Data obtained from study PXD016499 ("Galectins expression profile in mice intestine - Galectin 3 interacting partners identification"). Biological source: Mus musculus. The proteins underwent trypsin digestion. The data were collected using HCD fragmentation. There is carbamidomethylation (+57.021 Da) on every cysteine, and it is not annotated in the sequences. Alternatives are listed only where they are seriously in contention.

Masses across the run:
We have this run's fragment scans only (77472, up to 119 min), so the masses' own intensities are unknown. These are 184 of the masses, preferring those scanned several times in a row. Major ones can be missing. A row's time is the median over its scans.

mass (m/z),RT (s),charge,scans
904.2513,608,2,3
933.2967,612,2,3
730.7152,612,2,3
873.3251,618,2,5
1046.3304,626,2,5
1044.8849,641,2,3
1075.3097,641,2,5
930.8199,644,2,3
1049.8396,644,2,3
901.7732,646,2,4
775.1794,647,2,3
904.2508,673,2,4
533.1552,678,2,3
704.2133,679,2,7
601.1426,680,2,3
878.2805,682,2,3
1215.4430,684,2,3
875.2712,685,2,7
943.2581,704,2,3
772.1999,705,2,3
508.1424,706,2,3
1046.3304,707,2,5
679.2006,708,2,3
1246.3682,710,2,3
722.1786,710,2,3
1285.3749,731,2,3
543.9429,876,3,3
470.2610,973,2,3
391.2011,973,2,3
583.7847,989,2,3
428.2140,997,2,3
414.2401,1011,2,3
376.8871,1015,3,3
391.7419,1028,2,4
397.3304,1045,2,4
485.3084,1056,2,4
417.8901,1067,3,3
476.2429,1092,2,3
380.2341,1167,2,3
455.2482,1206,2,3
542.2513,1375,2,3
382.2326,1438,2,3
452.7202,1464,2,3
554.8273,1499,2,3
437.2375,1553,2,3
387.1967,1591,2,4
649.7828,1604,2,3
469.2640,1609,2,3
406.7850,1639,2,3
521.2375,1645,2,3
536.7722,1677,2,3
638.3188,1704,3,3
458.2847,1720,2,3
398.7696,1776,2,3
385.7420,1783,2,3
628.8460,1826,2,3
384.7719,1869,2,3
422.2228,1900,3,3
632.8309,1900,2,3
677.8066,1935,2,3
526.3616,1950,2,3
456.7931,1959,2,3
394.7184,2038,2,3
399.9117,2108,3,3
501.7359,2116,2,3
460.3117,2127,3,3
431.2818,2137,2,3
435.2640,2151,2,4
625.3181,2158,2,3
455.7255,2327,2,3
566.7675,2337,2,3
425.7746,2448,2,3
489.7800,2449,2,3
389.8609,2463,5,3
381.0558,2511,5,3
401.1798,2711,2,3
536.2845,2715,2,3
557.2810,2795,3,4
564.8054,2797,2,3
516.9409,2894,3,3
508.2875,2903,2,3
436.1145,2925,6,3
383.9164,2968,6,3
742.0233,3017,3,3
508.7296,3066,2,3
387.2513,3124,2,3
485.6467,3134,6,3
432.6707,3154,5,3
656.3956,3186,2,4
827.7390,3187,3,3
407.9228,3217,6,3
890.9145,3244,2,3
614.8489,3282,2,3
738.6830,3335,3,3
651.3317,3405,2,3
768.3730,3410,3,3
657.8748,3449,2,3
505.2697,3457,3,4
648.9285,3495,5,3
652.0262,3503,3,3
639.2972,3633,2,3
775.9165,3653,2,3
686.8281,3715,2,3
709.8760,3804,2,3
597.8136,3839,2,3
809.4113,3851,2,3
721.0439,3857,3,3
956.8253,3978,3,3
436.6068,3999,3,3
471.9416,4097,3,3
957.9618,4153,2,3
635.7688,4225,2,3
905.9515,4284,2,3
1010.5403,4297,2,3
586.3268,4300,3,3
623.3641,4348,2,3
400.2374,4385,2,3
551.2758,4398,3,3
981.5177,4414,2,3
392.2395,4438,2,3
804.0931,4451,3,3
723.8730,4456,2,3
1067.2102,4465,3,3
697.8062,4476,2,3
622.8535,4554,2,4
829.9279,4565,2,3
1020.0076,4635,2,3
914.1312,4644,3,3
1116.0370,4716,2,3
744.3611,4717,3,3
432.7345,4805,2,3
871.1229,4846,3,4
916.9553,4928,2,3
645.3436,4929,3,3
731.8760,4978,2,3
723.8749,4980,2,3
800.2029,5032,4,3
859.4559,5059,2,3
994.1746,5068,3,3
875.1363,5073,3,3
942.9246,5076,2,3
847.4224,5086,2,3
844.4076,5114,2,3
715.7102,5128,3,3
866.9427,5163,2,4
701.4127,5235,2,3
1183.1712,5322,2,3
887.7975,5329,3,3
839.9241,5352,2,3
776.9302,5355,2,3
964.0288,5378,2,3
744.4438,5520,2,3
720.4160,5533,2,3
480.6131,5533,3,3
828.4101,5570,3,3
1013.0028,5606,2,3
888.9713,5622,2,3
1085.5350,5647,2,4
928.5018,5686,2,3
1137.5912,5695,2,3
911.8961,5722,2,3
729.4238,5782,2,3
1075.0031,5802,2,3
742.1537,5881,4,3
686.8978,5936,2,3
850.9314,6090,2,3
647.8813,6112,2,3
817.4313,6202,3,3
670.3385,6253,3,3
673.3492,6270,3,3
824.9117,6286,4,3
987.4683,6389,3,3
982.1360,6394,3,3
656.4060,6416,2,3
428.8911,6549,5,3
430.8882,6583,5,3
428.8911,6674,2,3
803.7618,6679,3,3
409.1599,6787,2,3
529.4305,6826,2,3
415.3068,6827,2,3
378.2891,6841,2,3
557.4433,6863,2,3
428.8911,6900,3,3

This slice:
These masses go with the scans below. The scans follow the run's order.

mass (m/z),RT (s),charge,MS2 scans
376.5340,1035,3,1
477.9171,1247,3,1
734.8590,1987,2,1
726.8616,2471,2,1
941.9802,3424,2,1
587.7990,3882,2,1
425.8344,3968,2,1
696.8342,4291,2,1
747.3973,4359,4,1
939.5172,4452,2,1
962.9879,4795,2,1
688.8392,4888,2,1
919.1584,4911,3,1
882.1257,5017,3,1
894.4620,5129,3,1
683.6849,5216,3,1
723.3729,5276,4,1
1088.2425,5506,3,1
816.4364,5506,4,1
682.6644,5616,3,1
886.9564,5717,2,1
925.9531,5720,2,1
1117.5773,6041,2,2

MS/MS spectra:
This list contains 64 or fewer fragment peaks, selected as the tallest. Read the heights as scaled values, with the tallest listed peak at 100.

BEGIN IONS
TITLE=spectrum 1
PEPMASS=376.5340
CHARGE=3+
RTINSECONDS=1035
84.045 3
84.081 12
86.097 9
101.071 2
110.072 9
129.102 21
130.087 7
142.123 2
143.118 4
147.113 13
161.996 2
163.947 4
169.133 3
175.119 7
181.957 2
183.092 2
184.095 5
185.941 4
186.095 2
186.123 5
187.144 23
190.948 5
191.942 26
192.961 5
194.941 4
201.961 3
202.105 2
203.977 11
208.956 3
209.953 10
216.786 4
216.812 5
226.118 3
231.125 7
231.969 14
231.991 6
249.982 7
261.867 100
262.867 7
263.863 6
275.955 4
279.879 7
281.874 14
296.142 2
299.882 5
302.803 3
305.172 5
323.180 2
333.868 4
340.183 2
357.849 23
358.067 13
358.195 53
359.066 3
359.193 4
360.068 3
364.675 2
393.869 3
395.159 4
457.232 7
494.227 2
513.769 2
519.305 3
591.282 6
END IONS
What it could be: not identified

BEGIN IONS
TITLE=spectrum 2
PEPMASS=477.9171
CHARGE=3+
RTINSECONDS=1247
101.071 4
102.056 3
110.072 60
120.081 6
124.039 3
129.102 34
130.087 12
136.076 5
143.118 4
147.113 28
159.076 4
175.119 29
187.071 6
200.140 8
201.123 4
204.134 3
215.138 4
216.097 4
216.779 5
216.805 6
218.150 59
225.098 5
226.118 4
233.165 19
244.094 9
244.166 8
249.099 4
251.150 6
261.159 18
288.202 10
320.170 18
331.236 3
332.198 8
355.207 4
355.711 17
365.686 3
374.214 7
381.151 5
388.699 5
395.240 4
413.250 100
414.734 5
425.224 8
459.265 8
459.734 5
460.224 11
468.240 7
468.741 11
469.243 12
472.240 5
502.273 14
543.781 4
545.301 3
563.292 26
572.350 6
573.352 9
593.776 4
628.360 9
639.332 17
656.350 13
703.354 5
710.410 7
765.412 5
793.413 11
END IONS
What it could be:
1. [+42.0106]-RFGGPVHHQAQR 0.75
Fragment assignments:
110.072: imm(H)
175.119: y1
320.170: y5^2
639.332: y5
502.273: y4
656.350: b6
793.413: b7
628.360: a6
374.214: y3
120.081: imm(F)
472.240: parent-17^3
388.699: y6^2
765.412: a7
101.071: imm(Q)
543.781: y10^2

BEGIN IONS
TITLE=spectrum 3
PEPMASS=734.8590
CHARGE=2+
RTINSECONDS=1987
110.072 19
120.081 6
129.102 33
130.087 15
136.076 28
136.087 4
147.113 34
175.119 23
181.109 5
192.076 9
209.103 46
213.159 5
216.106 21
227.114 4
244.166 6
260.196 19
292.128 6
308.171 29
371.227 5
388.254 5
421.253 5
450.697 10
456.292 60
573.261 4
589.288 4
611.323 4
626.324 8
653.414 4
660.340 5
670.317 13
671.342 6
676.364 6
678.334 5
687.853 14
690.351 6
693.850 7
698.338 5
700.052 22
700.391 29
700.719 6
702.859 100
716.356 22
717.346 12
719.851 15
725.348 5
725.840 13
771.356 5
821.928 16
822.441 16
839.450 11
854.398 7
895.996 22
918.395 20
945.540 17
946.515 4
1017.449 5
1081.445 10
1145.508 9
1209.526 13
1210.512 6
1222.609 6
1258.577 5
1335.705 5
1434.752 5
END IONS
What it could be:
1. [+26.0157]-SRAEAETM[+15.9949]YQIK 0.55
Fragment assignments:
702.859: parent-64^2
147.113: y1
129.102: y1-18
136.076: imm(Y)
918.395: b8
260.196: y2
130.087: y1-17
1209.526: b10
725.840: parent-18^2
670.317: b6
450.697: b8-18^2
1081.445: b9
854.398: b8-64
771.356: b7
388.254: y3
371.227: y3-17
678.334: y11^2

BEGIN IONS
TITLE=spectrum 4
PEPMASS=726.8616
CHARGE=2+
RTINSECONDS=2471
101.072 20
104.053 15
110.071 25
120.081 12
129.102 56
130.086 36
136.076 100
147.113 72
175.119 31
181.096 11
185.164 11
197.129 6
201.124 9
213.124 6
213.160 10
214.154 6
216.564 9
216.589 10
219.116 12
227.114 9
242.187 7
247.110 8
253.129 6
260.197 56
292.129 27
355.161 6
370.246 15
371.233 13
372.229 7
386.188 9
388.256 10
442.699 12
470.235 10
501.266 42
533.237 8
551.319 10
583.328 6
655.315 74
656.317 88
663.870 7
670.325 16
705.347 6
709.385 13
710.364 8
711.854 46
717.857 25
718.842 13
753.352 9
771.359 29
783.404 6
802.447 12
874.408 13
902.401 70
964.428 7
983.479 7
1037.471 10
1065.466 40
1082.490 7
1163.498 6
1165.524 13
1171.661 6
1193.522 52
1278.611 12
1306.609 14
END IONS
What it could be:
1. [+26.0157]-SRAEAETMYQIK 0.60
Fragment assignments:
136.076: imm(Y)
147.113: y1
902.401: b8
129.102: y1-18
260.197: y2
1193.522: b10
1065.466: b9
130.086: y1-17
771.359: b7
292.129: int YQ
717.857: parent-18^2
101.072: imm(Q)
670.325: b6
104.053: imm(M)
370.246: y3-18
1306.609: b11
874.408: a8
371.233: y3-17
1165.524: a10
1278.611: a11
442.699: b8-18^2
551.319: y4
388.256: y3
470.235: b4
1037.471: a9
386.188: b7^2
753.352: b7-18
533.237: b9^2
242.187: y2-18
983.479: y8
783.404: y6
253.129: b2-17

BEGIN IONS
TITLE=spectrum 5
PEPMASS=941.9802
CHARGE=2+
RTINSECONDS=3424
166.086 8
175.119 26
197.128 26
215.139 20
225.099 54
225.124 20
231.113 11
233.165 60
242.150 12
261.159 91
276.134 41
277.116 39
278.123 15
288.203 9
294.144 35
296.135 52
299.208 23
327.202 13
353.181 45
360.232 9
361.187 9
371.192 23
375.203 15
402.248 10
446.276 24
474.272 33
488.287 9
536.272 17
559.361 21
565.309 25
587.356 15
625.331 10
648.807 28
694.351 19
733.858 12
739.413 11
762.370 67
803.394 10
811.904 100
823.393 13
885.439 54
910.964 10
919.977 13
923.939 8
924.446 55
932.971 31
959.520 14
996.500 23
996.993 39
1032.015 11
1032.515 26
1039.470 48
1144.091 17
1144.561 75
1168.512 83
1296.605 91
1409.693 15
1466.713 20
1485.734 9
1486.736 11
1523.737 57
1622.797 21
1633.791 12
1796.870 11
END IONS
What it could be:
1. IFVGGIKEDTEEYNLR 0.99
Fragment assignments:
811.904: y14^2
1296.605: y10
261.159: b2
1168.512: y9
762.370: y13^2
233.165: a2
1523.737: y13
924.446: y7
885.439: y15^2
1039.470: y8
474.272: b5
932.971: parent-18^2
648.807: y10^2
175.119: y1
565.309: y4
446.276: a5
299.208: int GIK
559.361: a6
1622.797: y14
1466.713: y12
694.351: y5
1409.693: y11
587.356: b6
959.520: b9
823.393: y6
327.202: int VGGI
733.858: y12^2
803.394: y14-17^2
402.248: y3
361.187: int FVGG
288.203: y2
360.232: b3

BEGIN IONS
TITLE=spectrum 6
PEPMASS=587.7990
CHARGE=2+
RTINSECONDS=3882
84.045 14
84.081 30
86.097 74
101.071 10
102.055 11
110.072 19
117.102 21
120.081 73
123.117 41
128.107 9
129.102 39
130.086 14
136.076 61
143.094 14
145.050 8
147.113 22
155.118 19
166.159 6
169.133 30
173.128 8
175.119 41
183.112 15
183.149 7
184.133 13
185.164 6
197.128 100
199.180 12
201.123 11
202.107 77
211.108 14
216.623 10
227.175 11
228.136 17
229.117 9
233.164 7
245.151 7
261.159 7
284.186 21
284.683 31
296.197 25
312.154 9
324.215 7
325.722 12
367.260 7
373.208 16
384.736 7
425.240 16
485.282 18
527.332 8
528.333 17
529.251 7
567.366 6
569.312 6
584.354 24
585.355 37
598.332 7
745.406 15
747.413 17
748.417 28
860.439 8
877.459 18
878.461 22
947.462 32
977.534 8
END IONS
What it could be:
1. VQSDFIYFR 0.99
Fragment assignments:
86.097: imm(L/I)
120.081: imm(F)
136.076: imm(Y)
175.119: y1
947.462: y7
228.136: b2
373.208: y5^2
745.406: y5
211.108: b2-17
84.045: imm(Q-17)
101.071: imm(Q)
860.439: y6
598.332: y4
529.251: y8-18^2

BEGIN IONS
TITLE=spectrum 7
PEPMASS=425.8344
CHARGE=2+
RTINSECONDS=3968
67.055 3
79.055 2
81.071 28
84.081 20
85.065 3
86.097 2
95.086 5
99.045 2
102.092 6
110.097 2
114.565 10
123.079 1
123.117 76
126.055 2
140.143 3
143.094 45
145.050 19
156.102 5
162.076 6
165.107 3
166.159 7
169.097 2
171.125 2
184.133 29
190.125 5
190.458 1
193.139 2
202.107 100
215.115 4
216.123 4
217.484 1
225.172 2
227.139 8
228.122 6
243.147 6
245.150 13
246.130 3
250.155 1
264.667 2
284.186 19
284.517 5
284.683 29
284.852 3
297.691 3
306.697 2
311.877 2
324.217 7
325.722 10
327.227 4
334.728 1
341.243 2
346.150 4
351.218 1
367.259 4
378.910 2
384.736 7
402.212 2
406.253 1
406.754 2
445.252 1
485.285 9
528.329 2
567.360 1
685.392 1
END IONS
What it could be: unidentified

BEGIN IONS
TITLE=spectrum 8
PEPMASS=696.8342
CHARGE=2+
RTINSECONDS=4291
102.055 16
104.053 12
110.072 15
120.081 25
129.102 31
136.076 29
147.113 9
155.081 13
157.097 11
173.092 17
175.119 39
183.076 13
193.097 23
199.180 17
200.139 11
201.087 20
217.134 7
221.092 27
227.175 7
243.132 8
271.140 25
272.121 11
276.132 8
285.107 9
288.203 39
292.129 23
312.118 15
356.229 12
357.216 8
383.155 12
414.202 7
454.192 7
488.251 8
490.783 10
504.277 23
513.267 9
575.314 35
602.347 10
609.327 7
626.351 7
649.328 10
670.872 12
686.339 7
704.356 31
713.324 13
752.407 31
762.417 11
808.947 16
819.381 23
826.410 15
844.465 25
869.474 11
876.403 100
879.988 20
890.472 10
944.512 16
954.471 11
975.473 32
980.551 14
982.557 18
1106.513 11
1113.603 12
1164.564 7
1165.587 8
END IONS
What it could be:
1. GYAFQIYM[+15.9949]DLR 0.99
Fragment assignments:
175.119: y1
288.203: y2
136.076: imm(Y)
221.092: b2
120.081: imm(F)
292.129: b3
193.097: a2
826.410: y6
713.324: y5
104.053: imm(M)
762.417: y6-64
954.471: y7
890.472: y7-64
649.328: y5-64
Looks chimeric with: VGNIEIKDLMVGDEASELR (3+, m/z 696.69): b2 157.097, b3 271.140, y4 504.277, b5 513.267, y5 575.314, b6 626.351, y6 704.356, y7 819.381, b8 869.474, y8 876.403, y9 975.473, b9 982.557, y10 1106.513, b10 1113.603

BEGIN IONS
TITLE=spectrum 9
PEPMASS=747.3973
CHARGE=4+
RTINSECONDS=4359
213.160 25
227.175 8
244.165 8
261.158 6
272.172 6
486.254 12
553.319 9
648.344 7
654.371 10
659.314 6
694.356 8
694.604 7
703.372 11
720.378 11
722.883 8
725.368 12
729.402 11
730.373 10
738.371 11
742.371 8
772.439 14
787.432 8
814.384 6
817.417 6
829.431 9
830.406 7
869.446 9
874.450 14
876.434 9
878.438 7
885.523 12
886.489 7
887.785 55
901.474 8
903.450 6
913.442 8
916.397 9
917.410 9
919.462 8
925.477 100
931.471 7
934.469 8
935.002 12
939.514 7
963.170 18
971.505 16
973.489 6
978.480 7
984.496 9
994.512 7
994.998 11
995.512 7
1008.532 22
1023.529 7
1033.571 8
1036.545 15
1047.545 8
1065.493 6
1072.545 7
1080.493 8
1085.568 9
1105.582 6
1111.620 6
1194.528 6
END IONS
What it could be:
1. VLIGTMVDRAEAERDVLFPGYTHLQR 0.90
Fragment assignments:
925.477: y24^3
887.785: y23^3
213.160: b2
1008.532: b18^2
963.170: y25^3
971.505: y8
874.450: y7
935.002: b17^2
486.254: y8^2
654.371: y5
869.446: b16-18^2
1085.568: b20^2
553.319: y4
227.175: int LI
694.356: y24^4
901.474: y15^2
694.604: y24^4 isotope
817.417: y6
261.158: int LF

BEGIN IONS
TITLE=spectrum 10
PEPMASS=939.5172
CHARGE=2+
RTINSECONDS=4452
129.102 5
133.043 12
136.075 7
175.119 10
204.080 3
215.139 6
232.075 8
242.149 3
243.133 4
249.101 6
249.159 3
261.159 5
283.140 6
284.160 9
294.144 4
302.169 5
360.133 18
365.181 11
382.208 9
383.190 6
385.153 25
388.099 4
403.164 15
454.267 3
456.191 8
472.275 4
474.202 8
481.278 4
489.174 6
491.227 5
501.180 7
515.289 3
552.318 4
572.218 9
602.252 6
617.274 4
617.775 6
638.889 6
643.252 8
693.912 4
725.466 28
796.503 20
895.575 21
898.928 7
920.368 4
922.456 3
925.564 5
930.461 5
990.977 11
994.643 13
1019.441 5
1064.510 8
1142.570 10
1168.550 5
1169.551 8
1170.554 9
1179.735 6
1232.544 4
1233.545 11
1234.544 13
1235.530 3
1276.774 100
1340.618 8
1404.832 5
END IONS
What it could be:
1. ELCAQPGQVVAPGALLVR 0.99
Fragment assignments:
1276.774: y13
725.466: y7
385.153: b3-18
895.575: y9
796.503: y8
360.133: int CAQ
403.164: b3
994.643: y10
133.043: imm(C(cam))
175.119: y1
382.208: int PGQV
232.075: int CA
456.191: b4-18
474.202: b4
1064.510: b10-18
638.889: y13^2
283.140: int QPG
215.139: a2
1404.832: y14
481.278: int PGQVV
243.133: b2
242.149: int GAL
204.080: int CA-28

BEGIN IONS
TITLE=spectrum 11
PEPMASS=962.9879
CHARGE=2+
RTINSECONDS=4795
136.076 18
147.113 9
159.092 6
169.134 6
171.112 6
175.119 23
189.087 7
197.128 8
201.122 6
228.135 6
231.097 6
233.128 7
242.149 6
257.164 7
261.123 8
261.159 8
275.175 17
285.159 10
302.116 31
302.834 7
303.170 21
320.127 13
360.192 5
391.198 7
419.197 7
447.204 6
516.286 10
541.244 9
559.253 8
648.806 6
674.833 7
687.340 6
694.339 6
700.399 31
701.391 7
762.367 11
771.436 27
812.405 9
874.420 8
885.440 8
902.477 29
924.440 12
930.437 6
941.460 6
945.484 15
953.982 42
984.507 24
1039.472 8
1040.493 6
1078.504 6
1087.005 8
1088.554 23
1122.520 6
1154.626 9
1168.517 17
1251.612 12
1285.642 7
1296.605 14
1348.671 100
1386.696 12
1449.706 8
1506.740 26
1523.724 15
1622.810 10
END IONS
Against scan 5, the neutral mass is about 42.02 Da heavier. Recurring here: scan 5's y1, y7, y8, y9, y10, y10^2, y14 and y15^2. Shifted by that mass: scan 5's b2 to 303.170, b5 to 516.286.
What it could be:
1. [+42.0106]-IFVGGIKEDTEEYNLR 0.85
Fragment assignments:
953.982: parent-18^2
984.507: b9-17
175.119: y1
303.170: b2
136.076: imm(Y)
275.175: a2
1168.517: y9
1523.724: b13
1296.605: y10
924.440: y7
762.367: b13^2
1622.810: y14
285.159: b2-18
516.286: b5
1449.706: y12-17
885.440: y15^2
1039.472: y8
391.198: int YNL
228.135: int GGI
648.806: y10^2

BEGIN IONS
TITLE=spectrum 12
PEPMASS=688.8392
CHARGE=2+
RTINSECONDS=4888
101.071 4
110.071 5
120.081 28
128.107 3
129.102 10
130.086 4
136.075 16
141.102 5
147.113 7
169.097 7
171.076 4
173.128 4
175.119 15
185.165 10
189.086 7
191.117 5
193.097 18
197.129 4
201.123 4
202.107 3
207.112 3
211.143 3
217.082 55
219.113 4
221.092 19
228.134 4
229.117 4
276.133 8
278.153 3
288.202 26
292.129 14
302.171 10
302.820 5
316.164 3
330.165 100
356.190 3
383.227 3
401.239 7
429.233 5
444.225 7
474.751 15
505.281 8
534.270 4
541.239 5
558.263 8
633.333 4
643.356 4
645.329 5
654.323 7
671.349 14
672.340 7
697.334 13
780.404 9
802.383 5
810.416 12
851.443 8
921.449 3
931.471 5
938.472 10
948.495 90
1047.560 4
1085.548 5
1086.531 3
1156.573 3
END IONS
Relative to scan 8, the neutral mass is about 15.99 Da lighter. Shared peaks include scan 8's b2, b3, y1 and y2. Shifted by that mass: that scan's y5 to 697.334, y6 to 810.416, y7 to 938.472.
What it could be:
1. GYAFQIYMDLR 0.99
Fragment assignments:
120.081: imm(F)
288.202: y2
221.092: b2
193.097: a2
136.075: imm(Y)
175.119: y1
292.129: b3
697.334: y5
810.416: y6
938.472: y7
1085.548: y8
101.071: imm(Q)
534.270: y4
1156.573: y9
921.449: y7-17

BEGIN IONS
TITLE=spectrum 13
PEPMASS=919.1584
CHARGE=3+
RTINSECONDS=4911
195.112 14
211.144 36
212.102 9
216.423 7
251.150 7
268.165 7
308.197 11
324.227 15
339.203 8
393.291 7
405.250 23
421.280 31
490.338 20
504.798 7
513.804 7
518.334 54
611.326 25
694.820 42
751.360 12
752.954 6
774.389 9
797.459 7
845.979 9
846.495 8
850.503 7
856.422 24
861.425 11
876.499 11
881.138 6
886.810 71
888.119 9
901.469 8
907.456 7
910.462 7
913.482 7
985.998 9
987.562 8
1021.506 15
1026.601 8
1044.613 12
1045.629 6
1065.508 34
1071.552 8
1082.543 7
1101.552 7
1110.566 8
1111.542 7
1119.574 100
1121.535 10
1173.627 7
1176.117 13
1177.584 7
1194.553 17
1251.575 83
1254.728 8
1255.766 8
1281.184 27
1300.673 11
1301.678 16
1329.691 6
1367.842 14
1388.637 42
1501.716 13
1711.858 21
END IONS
What it could be:
1. PPPLLPVAASTPILHGEFGSYPANGPR 0.99
Fragment assignments:
1119.574: y22^2
1251.575: y12
886.810: y26^3
518.334: b5
1388.637: y13
694.820: y13^2
211.144: int PL
1065.508: y10
421.280: int PPLL
1281.184: y25^2
611.326: y6
856.422: y16^2
405.250: b4
1711.858: y16
490.338: a5
1194.553: y11
324.227: int PLL
1021.506: y20^2
1367.842: b14
195.112: b2
1176.117: y23^2
1501.716: y14
1044.613: b11
751.360: y14^2
861.425: y8
308.197: int PPL
845.979: b17^2
985.998: y19^2
774.389: y7
1026.601: b11-18
1110.566: y22-18^2
339.203: int PVAA
1254.728: b13
268.165: int PVA
251.150: int LH
913.482: parent-17^3
752.954: b15^2
1329.691: y26^2

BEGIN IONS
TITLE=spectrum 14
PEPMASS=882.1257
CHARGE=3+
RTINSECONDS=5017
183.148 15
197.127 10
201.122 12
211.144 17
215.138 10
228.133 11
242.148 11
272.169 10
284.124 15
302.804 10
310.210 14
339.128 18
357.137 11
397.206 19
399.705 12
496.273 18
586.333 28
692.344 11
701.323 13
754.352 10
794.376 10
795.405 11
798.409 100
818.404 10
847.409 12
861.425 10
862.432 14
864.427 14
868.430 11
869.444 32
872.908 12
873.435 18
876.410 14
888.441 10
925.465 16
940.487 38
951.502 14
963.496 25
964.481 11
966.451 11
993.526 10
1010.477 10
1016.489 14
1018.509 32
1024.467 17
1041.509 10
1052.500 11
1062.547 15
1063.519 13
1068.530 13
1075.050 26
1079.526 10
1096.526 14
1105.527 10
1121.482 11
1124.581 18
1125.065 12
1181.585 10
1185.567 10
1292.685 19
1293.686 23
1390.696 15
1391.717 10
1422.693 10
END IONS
What it could be:
1. DAPLVLWRPVGGEWQAAPDGAVSPR 0.99
Fragment assignments:
798.409: y8
940.487: y10
869.444: y9
1018.509: y19^2
586.333: y6
1075.050: y20^2
963.496: b18-18^2
397.206: b4
496.273: b5
1124.581: y21^2
211.144: int PL
925.465: y18^2
284.124: b3
183.148: int PL-28
310.210: int PLV
1068.530: y11
399.705: y8^2
847.409: y17^2
228.133: int GAV
692.344: y13^2
272.169: y2
1422.693: y14-18
197.127: int PV

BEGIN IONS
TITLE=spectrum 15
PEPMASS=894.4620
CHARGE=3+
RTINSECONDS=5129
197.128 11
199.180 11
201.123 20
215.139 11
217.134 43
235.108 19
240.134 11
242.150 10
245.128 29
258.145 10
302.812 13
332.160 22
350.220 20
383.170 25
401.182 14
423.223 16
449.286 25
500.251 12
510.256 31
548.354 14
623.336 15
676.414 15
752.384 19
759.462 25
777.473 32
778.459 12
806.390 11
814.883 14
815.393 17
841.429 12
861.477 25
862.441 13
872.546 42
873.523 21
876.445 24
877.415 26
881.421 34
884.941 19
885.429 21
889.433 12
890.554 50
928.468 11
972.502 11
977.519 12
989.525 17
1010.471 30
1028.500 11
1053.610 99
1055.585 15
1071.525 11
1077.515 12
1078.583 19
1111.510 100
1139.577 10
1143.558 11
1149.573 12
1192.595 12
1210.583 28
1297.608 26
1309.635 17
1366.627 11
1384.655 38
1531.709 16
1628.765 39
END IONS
What it could be:
1. VLHVVQTLYPFSSVTEEELSFEK 0.99
Fragment assignments:
1111.510: y9
1053.610: b9
890.554: b8
217.134: int PF-28
872.546: b8-18
1628.765: y14
1384.655: y12
881.421: y7
777.473: b7
510.256: y4
1010.471: y8
245.128: int PF
1210.583: y10
1297.608: y11
759.462: b7-18
449.286: b4
332.160: int PFS
873.523: b8-17
201.123: int VT
350.220: b3
752.384: y6
235.108: int FS
1531.709: y13
423.223: y3
623.336: y5
676.414: b6
548.354: b5
814.883: y14^2
1192.595: y10-18
1366.627: y12-18
806.390: y14-17^2
215.139: int TL
197.128: int TL-18
258.145: y2-18

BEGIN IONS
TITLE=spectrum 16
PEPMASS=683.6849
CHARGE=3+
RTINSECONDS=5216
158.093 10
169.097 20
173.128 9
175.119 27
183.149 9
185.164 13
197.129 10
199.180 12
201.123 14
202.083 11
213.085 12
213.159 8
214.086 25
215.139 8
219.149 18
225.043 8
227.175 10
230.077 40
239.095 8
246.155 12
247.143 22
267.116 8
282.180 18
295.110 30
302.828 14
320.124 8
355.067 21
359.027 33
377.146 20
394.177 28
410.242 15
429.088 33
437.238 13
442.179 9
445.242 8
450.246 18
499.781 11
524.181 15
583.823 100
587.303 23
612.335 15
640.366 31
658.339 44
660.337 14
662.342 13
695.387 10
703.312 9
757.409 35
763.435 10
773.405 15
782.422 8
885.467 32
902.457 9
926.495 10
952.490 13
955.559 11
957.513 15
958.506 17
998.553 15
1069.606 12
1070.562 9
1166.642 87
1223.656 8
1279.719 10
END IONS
What it could be: no confident match

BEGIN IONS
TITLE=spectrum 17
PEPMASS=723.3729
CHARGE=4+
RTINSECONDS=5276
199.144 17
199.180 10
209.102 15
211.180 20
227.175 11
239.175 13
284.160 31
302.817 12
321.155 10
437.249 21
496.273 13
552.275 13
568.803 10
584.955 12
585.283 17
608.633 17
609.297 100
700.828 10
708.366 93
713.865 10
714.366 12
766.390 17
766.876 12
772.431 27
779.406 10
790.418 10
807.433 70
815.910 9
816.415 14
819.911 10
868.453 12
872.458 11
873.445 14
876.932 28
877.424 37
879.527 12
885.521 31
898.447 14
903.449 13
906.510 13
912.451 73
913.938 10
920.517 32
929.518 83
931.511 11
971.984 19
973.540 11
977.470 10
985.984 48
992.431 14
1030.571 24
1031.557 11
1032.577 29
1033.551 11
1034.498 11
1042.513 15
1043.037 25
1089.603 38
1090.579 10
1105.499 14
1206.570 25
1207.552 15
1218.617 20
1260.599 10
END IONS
What it could be:
1. AHTSAHQWDLLHAGLNAFLVVGDVYR 0.90
Fragment assignments:
609.297: y5
708.366: y6
912.451: b17^2
807.433: y7
985.984: b18^2
920.517: y8
876.932: b16^2
437.249: y3
1218.617: b23-18^2
608.633: b17^3
199.144: int VV
1042.513: b19^2
209.102: b2
552.275: y4
903.449: b17-18^2
584.955: b16^3
227.175: int LL
819.911: b15^2
977.470: b18-17^2
321.155: y2-17
199.180: int LL-28
1260.599: b11

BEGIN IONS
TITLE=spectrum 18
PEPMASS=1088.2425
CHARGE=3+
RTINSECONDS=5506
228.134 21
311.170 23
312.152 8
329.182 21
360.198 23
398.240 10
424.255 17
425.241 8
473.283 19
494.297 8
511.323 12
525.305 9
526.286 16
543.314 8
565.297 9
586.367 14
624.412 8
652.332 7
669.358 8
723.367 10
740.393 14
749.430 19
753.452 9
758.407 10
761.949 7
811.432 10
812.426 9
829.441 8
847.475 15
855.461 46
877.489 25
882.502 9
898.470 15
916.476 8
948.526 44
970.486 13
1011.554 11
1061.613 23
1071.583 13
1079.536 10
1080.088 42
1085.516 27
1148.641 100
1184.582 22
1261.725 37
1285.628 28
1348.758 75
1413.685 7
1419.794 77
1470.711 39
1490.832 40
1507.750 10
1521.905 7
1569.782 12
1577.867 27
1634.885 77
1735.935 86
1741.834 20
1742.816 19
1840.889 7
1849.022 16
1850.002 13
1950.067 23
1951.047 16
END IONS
What it could be:
1. [+42.0106]-KNIILEEGKEILVGDVGQTVDDPYTTFVK 0.85
Fragment assignments:
855.461: y7
1470.711: y13
1285.628: y11
1085.516: y9
311.170: int QTV-18
1184.582: y10
329.182: int QTV
1741.834: y16
847.475: b15^2
740.393: y6-18
970.486: y8
1850.002: b17
511.323: b4
1569.782: y14
398.240: b3
758.407: y6
753.452: b6
882.502: b7
525.305: b9-18^2
624.412: b5
494.297: y4
1413.685: y12
1521.905: b13
1840.889: y17

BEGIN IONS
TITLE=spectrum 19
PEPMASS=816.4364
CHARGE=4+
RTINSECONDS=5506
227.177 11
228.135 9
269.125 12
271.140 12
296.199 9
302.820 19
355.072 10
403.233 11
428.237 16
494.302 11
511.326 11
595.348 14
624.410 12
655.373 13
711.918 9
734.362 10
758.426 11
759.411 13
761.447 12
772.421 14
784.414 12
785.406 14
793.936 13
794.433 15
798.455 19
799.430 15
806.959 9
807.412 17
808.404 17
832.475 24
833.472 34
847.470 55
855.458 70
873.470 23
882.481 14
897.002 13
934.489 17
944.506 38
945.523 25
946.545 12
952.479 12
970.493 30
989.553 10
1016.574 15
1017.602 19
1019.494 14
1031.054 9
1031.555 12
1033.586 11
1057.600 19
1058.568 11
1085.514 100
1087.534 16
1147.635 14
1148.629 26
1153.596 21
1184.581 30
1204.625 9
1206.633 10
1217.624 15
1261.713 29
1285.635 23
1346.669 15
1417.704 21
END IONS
What it could be:
1. [+42.0106]-KNIILEEGKEILVGDVGQTVDDPYTTFVK 0.30
Fragment assignments:
1085.514: y9
855.458: y7
847.470: b15^2
970.493: y8
1184.581: y10
1285.635: y11
1153.596: y21-18^2
428.237: y7^2
785.406: y14^2
595.348: y5
882.481: b7
655.373: b11^2
897.002: b16^2
1031.555: y28^3
624.410: b5
952.479: y8-18
761.447: b13^2
227.177: int II
511.326: b4
494.302: y4
989.553: b18^2
711.918: b12^2
1204.625: b22^2
228.135: int NI
1031.054: b19-18^2

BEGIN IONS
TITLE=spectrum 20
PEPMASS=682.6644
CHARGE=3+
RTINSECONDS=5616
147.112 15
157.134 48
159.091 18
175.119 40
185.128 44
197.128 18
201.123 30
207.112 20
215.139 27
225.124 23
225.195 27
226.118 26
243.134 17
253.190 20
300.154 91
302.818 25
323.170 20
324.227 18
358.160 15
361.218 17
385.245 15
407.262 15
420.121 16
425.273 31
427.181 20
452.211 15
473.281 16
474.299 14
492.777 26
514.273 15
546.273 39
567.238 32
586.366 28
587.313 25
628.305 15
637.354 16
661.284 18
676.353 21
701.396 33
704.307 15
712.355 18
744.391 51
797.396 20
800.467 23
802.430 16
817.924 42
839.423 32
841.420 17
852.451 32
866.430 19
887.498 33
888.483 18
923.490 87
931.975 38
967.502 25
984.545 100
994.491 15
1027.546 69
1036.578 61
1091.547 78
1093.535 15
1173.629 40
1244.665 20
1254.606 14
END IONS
What it could be:
1. [+42.0106]-LSDSFSLYPQFM[+15.9949]FHLR 0.35
Fragment assignments:
1091.547: y8
1027.546: y8-64
175.119: y1
546.273: y8^2
215.139: a2
225.124: b2-18
427.181: b4-18
866.430: y6
661.284: b6-18
243.134: b2
802.430: y6-64
358.160: b3
994.491: y7
514.273: y8-64^2
1254.606: y9

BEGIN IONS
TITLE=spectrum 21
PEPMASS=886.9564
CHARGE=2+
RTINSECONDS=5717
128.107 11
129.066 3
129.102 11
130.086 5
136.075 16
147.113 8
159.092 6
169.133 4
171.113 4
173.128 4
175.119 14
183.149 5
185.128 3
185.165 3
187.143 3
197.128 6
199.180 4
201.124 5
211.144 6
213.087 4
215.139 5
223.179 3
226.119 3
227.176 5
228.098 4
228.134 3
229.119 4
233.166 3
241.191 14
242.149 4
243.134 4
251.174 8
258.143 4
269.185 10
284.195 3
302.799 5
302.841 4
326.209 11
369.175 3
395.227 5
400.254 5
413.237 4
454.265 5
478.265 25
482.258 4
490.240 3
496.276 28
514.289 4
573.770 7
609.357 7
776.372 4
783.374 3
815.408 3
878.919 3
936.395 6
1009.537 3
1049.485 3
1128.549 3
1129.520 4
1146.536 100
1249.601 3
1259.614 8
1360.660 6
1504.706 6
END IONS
What it could be:
1. [+42.0106]-LLGSTIPLCSAQWER 0.85
Fragment assignments:
1146.536: y9
496.276: b5-18
241.191: a2
175.119: y1
326.209: b3
128.107: a1
269.185: b2
1259.614: y10
251.174: b2-18
573.770: y9^2
609.357: b6-18
1504.706: y13
211.144: int IP
936.395: y7
197.128: int TI-18
159.092: imm(W)
1360.660: y11
395.227: b4-18
183.149: int IP-28
215.139: int TI
1129.520: y9-17
776.372: y6
171.113: int LG
514.289: b5
413.237: b4
258.143: int LGS
490.240: y3
1049.485: y8
187.143: int TI-28

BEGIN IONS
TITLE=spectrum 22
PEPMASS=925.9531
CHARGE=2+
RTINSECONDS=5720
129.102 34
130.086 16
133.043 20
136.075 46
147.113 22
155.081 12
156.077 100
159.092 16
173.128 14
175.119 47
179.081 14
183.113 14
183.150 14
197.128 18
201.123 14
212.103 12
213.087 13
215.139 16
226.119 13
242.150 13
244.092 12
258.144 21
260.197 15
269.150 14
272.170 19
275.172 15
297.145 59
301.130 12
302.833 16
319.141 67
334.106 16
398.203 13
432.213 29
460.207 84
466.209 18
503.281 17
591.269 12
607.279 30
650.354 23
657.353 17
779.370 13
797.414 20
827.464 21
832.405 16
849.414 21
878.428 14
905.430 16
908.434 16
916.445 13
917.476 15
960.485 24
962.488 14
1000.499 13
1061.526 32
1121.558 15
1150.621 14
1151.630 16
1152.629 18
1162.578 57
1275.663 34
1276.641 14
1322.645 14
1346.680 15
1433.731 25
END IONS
What it could be:
1. SGLCSALTTYFFGADLK 0.99
Fragment assignments:
1162.578: y10
136.075: imm(Y)
1275.663: y11
129.102: y1-18
1061.526: y9
1433.731: y13
960.485: y8
650.354: y6
147.113: y1
258.144: b3
133.043: imm(C(cam))
797.414: y7
503.281: y5
130.086: y1-17
1346.680: y12
260.197: y2
244.092: int GAD

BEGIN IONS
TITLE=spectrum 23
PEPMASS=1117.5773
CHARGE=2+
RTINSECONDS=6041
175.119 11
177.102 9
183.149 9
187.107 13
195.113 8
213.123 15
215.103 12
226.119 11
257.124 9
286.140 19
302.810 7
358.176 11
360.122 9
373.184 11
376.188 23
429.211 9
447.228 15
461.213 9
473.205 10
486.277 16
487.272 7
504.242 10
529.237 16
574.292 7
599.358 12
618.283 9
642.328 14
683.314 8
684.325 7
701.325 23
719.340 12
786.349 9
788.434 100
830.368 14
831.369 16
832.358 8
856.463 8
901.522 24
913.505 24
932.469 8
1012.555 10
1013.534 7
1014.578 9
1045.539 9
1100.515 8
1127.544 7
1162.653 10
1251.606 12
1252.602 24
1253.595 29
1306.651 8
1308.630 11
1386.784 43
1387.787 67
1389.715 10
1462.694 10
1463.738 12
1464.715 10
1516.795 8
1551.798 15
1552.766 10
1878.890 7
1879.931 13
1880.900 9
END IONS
What it could be:
1. [+42.0106]-LGYAGNTEPQFIIPSCIAIK 0.35
Fragment assignments:
788.434: y7
1387.787: y12 isotope
1386.784: y12
901.522: y8
376.188: b3
701.325: b7-18
213.123: b2
447.228: b4
642.328: int PSCIAI
830.368: b8-18
719.340: b7
599.358: int PQFII
358.176: b3-18
504.242: b5
618.283: b6
429.211: b4-18
195.113: b2-18

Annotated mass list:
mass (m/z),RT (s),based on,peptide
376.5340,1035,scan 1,unassigned
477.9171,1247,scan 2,[+42.0106]-RFGGPVHHQAQR (uncertain)
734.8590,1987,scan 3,[+26.0157]-SRAEAETM[+15.9949]YQIK (uncertain)
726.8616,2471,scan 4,[+26.0157]-SRAEAETMYQIK (uncertain)
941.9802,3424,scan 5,IFVGGIKEDTEEYNLR
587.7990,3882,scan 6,VQSDFIYFR
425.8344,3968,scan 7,unassigned
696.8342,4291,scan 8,GYAFQIYM[+15.9949]DLR
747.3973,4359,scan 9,VLIGTMVDRAEAERDVLFPGYTHLQR
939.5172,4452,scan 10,ELCAQPGQVVAPGALLVR
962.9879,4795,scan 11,[+42.0106]-IFVGGIKEDTEEYNLR
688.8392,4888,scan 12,GYAFQIYMDLR
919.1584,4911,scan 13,PPPLLPVAASTPILHGEFGSYPANGPR
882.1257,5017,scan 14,DAPLVLWRPVGGEWQAAPDGAVSPR
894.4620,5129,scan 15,VLHVVQTLYPFSSVTEEELSFEK
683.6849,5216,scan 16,unassigned
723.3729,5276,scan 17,AHTSAHQWDLLHAGLNAFLVVGDVYR
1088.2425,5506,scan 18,[+42.0106]-KNIILEEGKEILVGDVGQTVDDPYTTFVK
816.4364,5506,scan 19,[+42.0106]-KNIILEEGKEILVGDVGQTVDDPYTTFVK (only a guess)
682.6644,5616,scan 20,[+42.0106]-LSDSFSLYPQFM[+15.9949]FHLR (only a guess)
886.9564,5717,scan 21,[+42.0106]-LLGSTIPLCSAQWER
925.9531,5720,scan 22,SGLCSALTTYFFGADLK
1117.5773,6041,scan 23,[+42.0106]-LGYAGNTEPQFIIPSCIAIK (only a guess)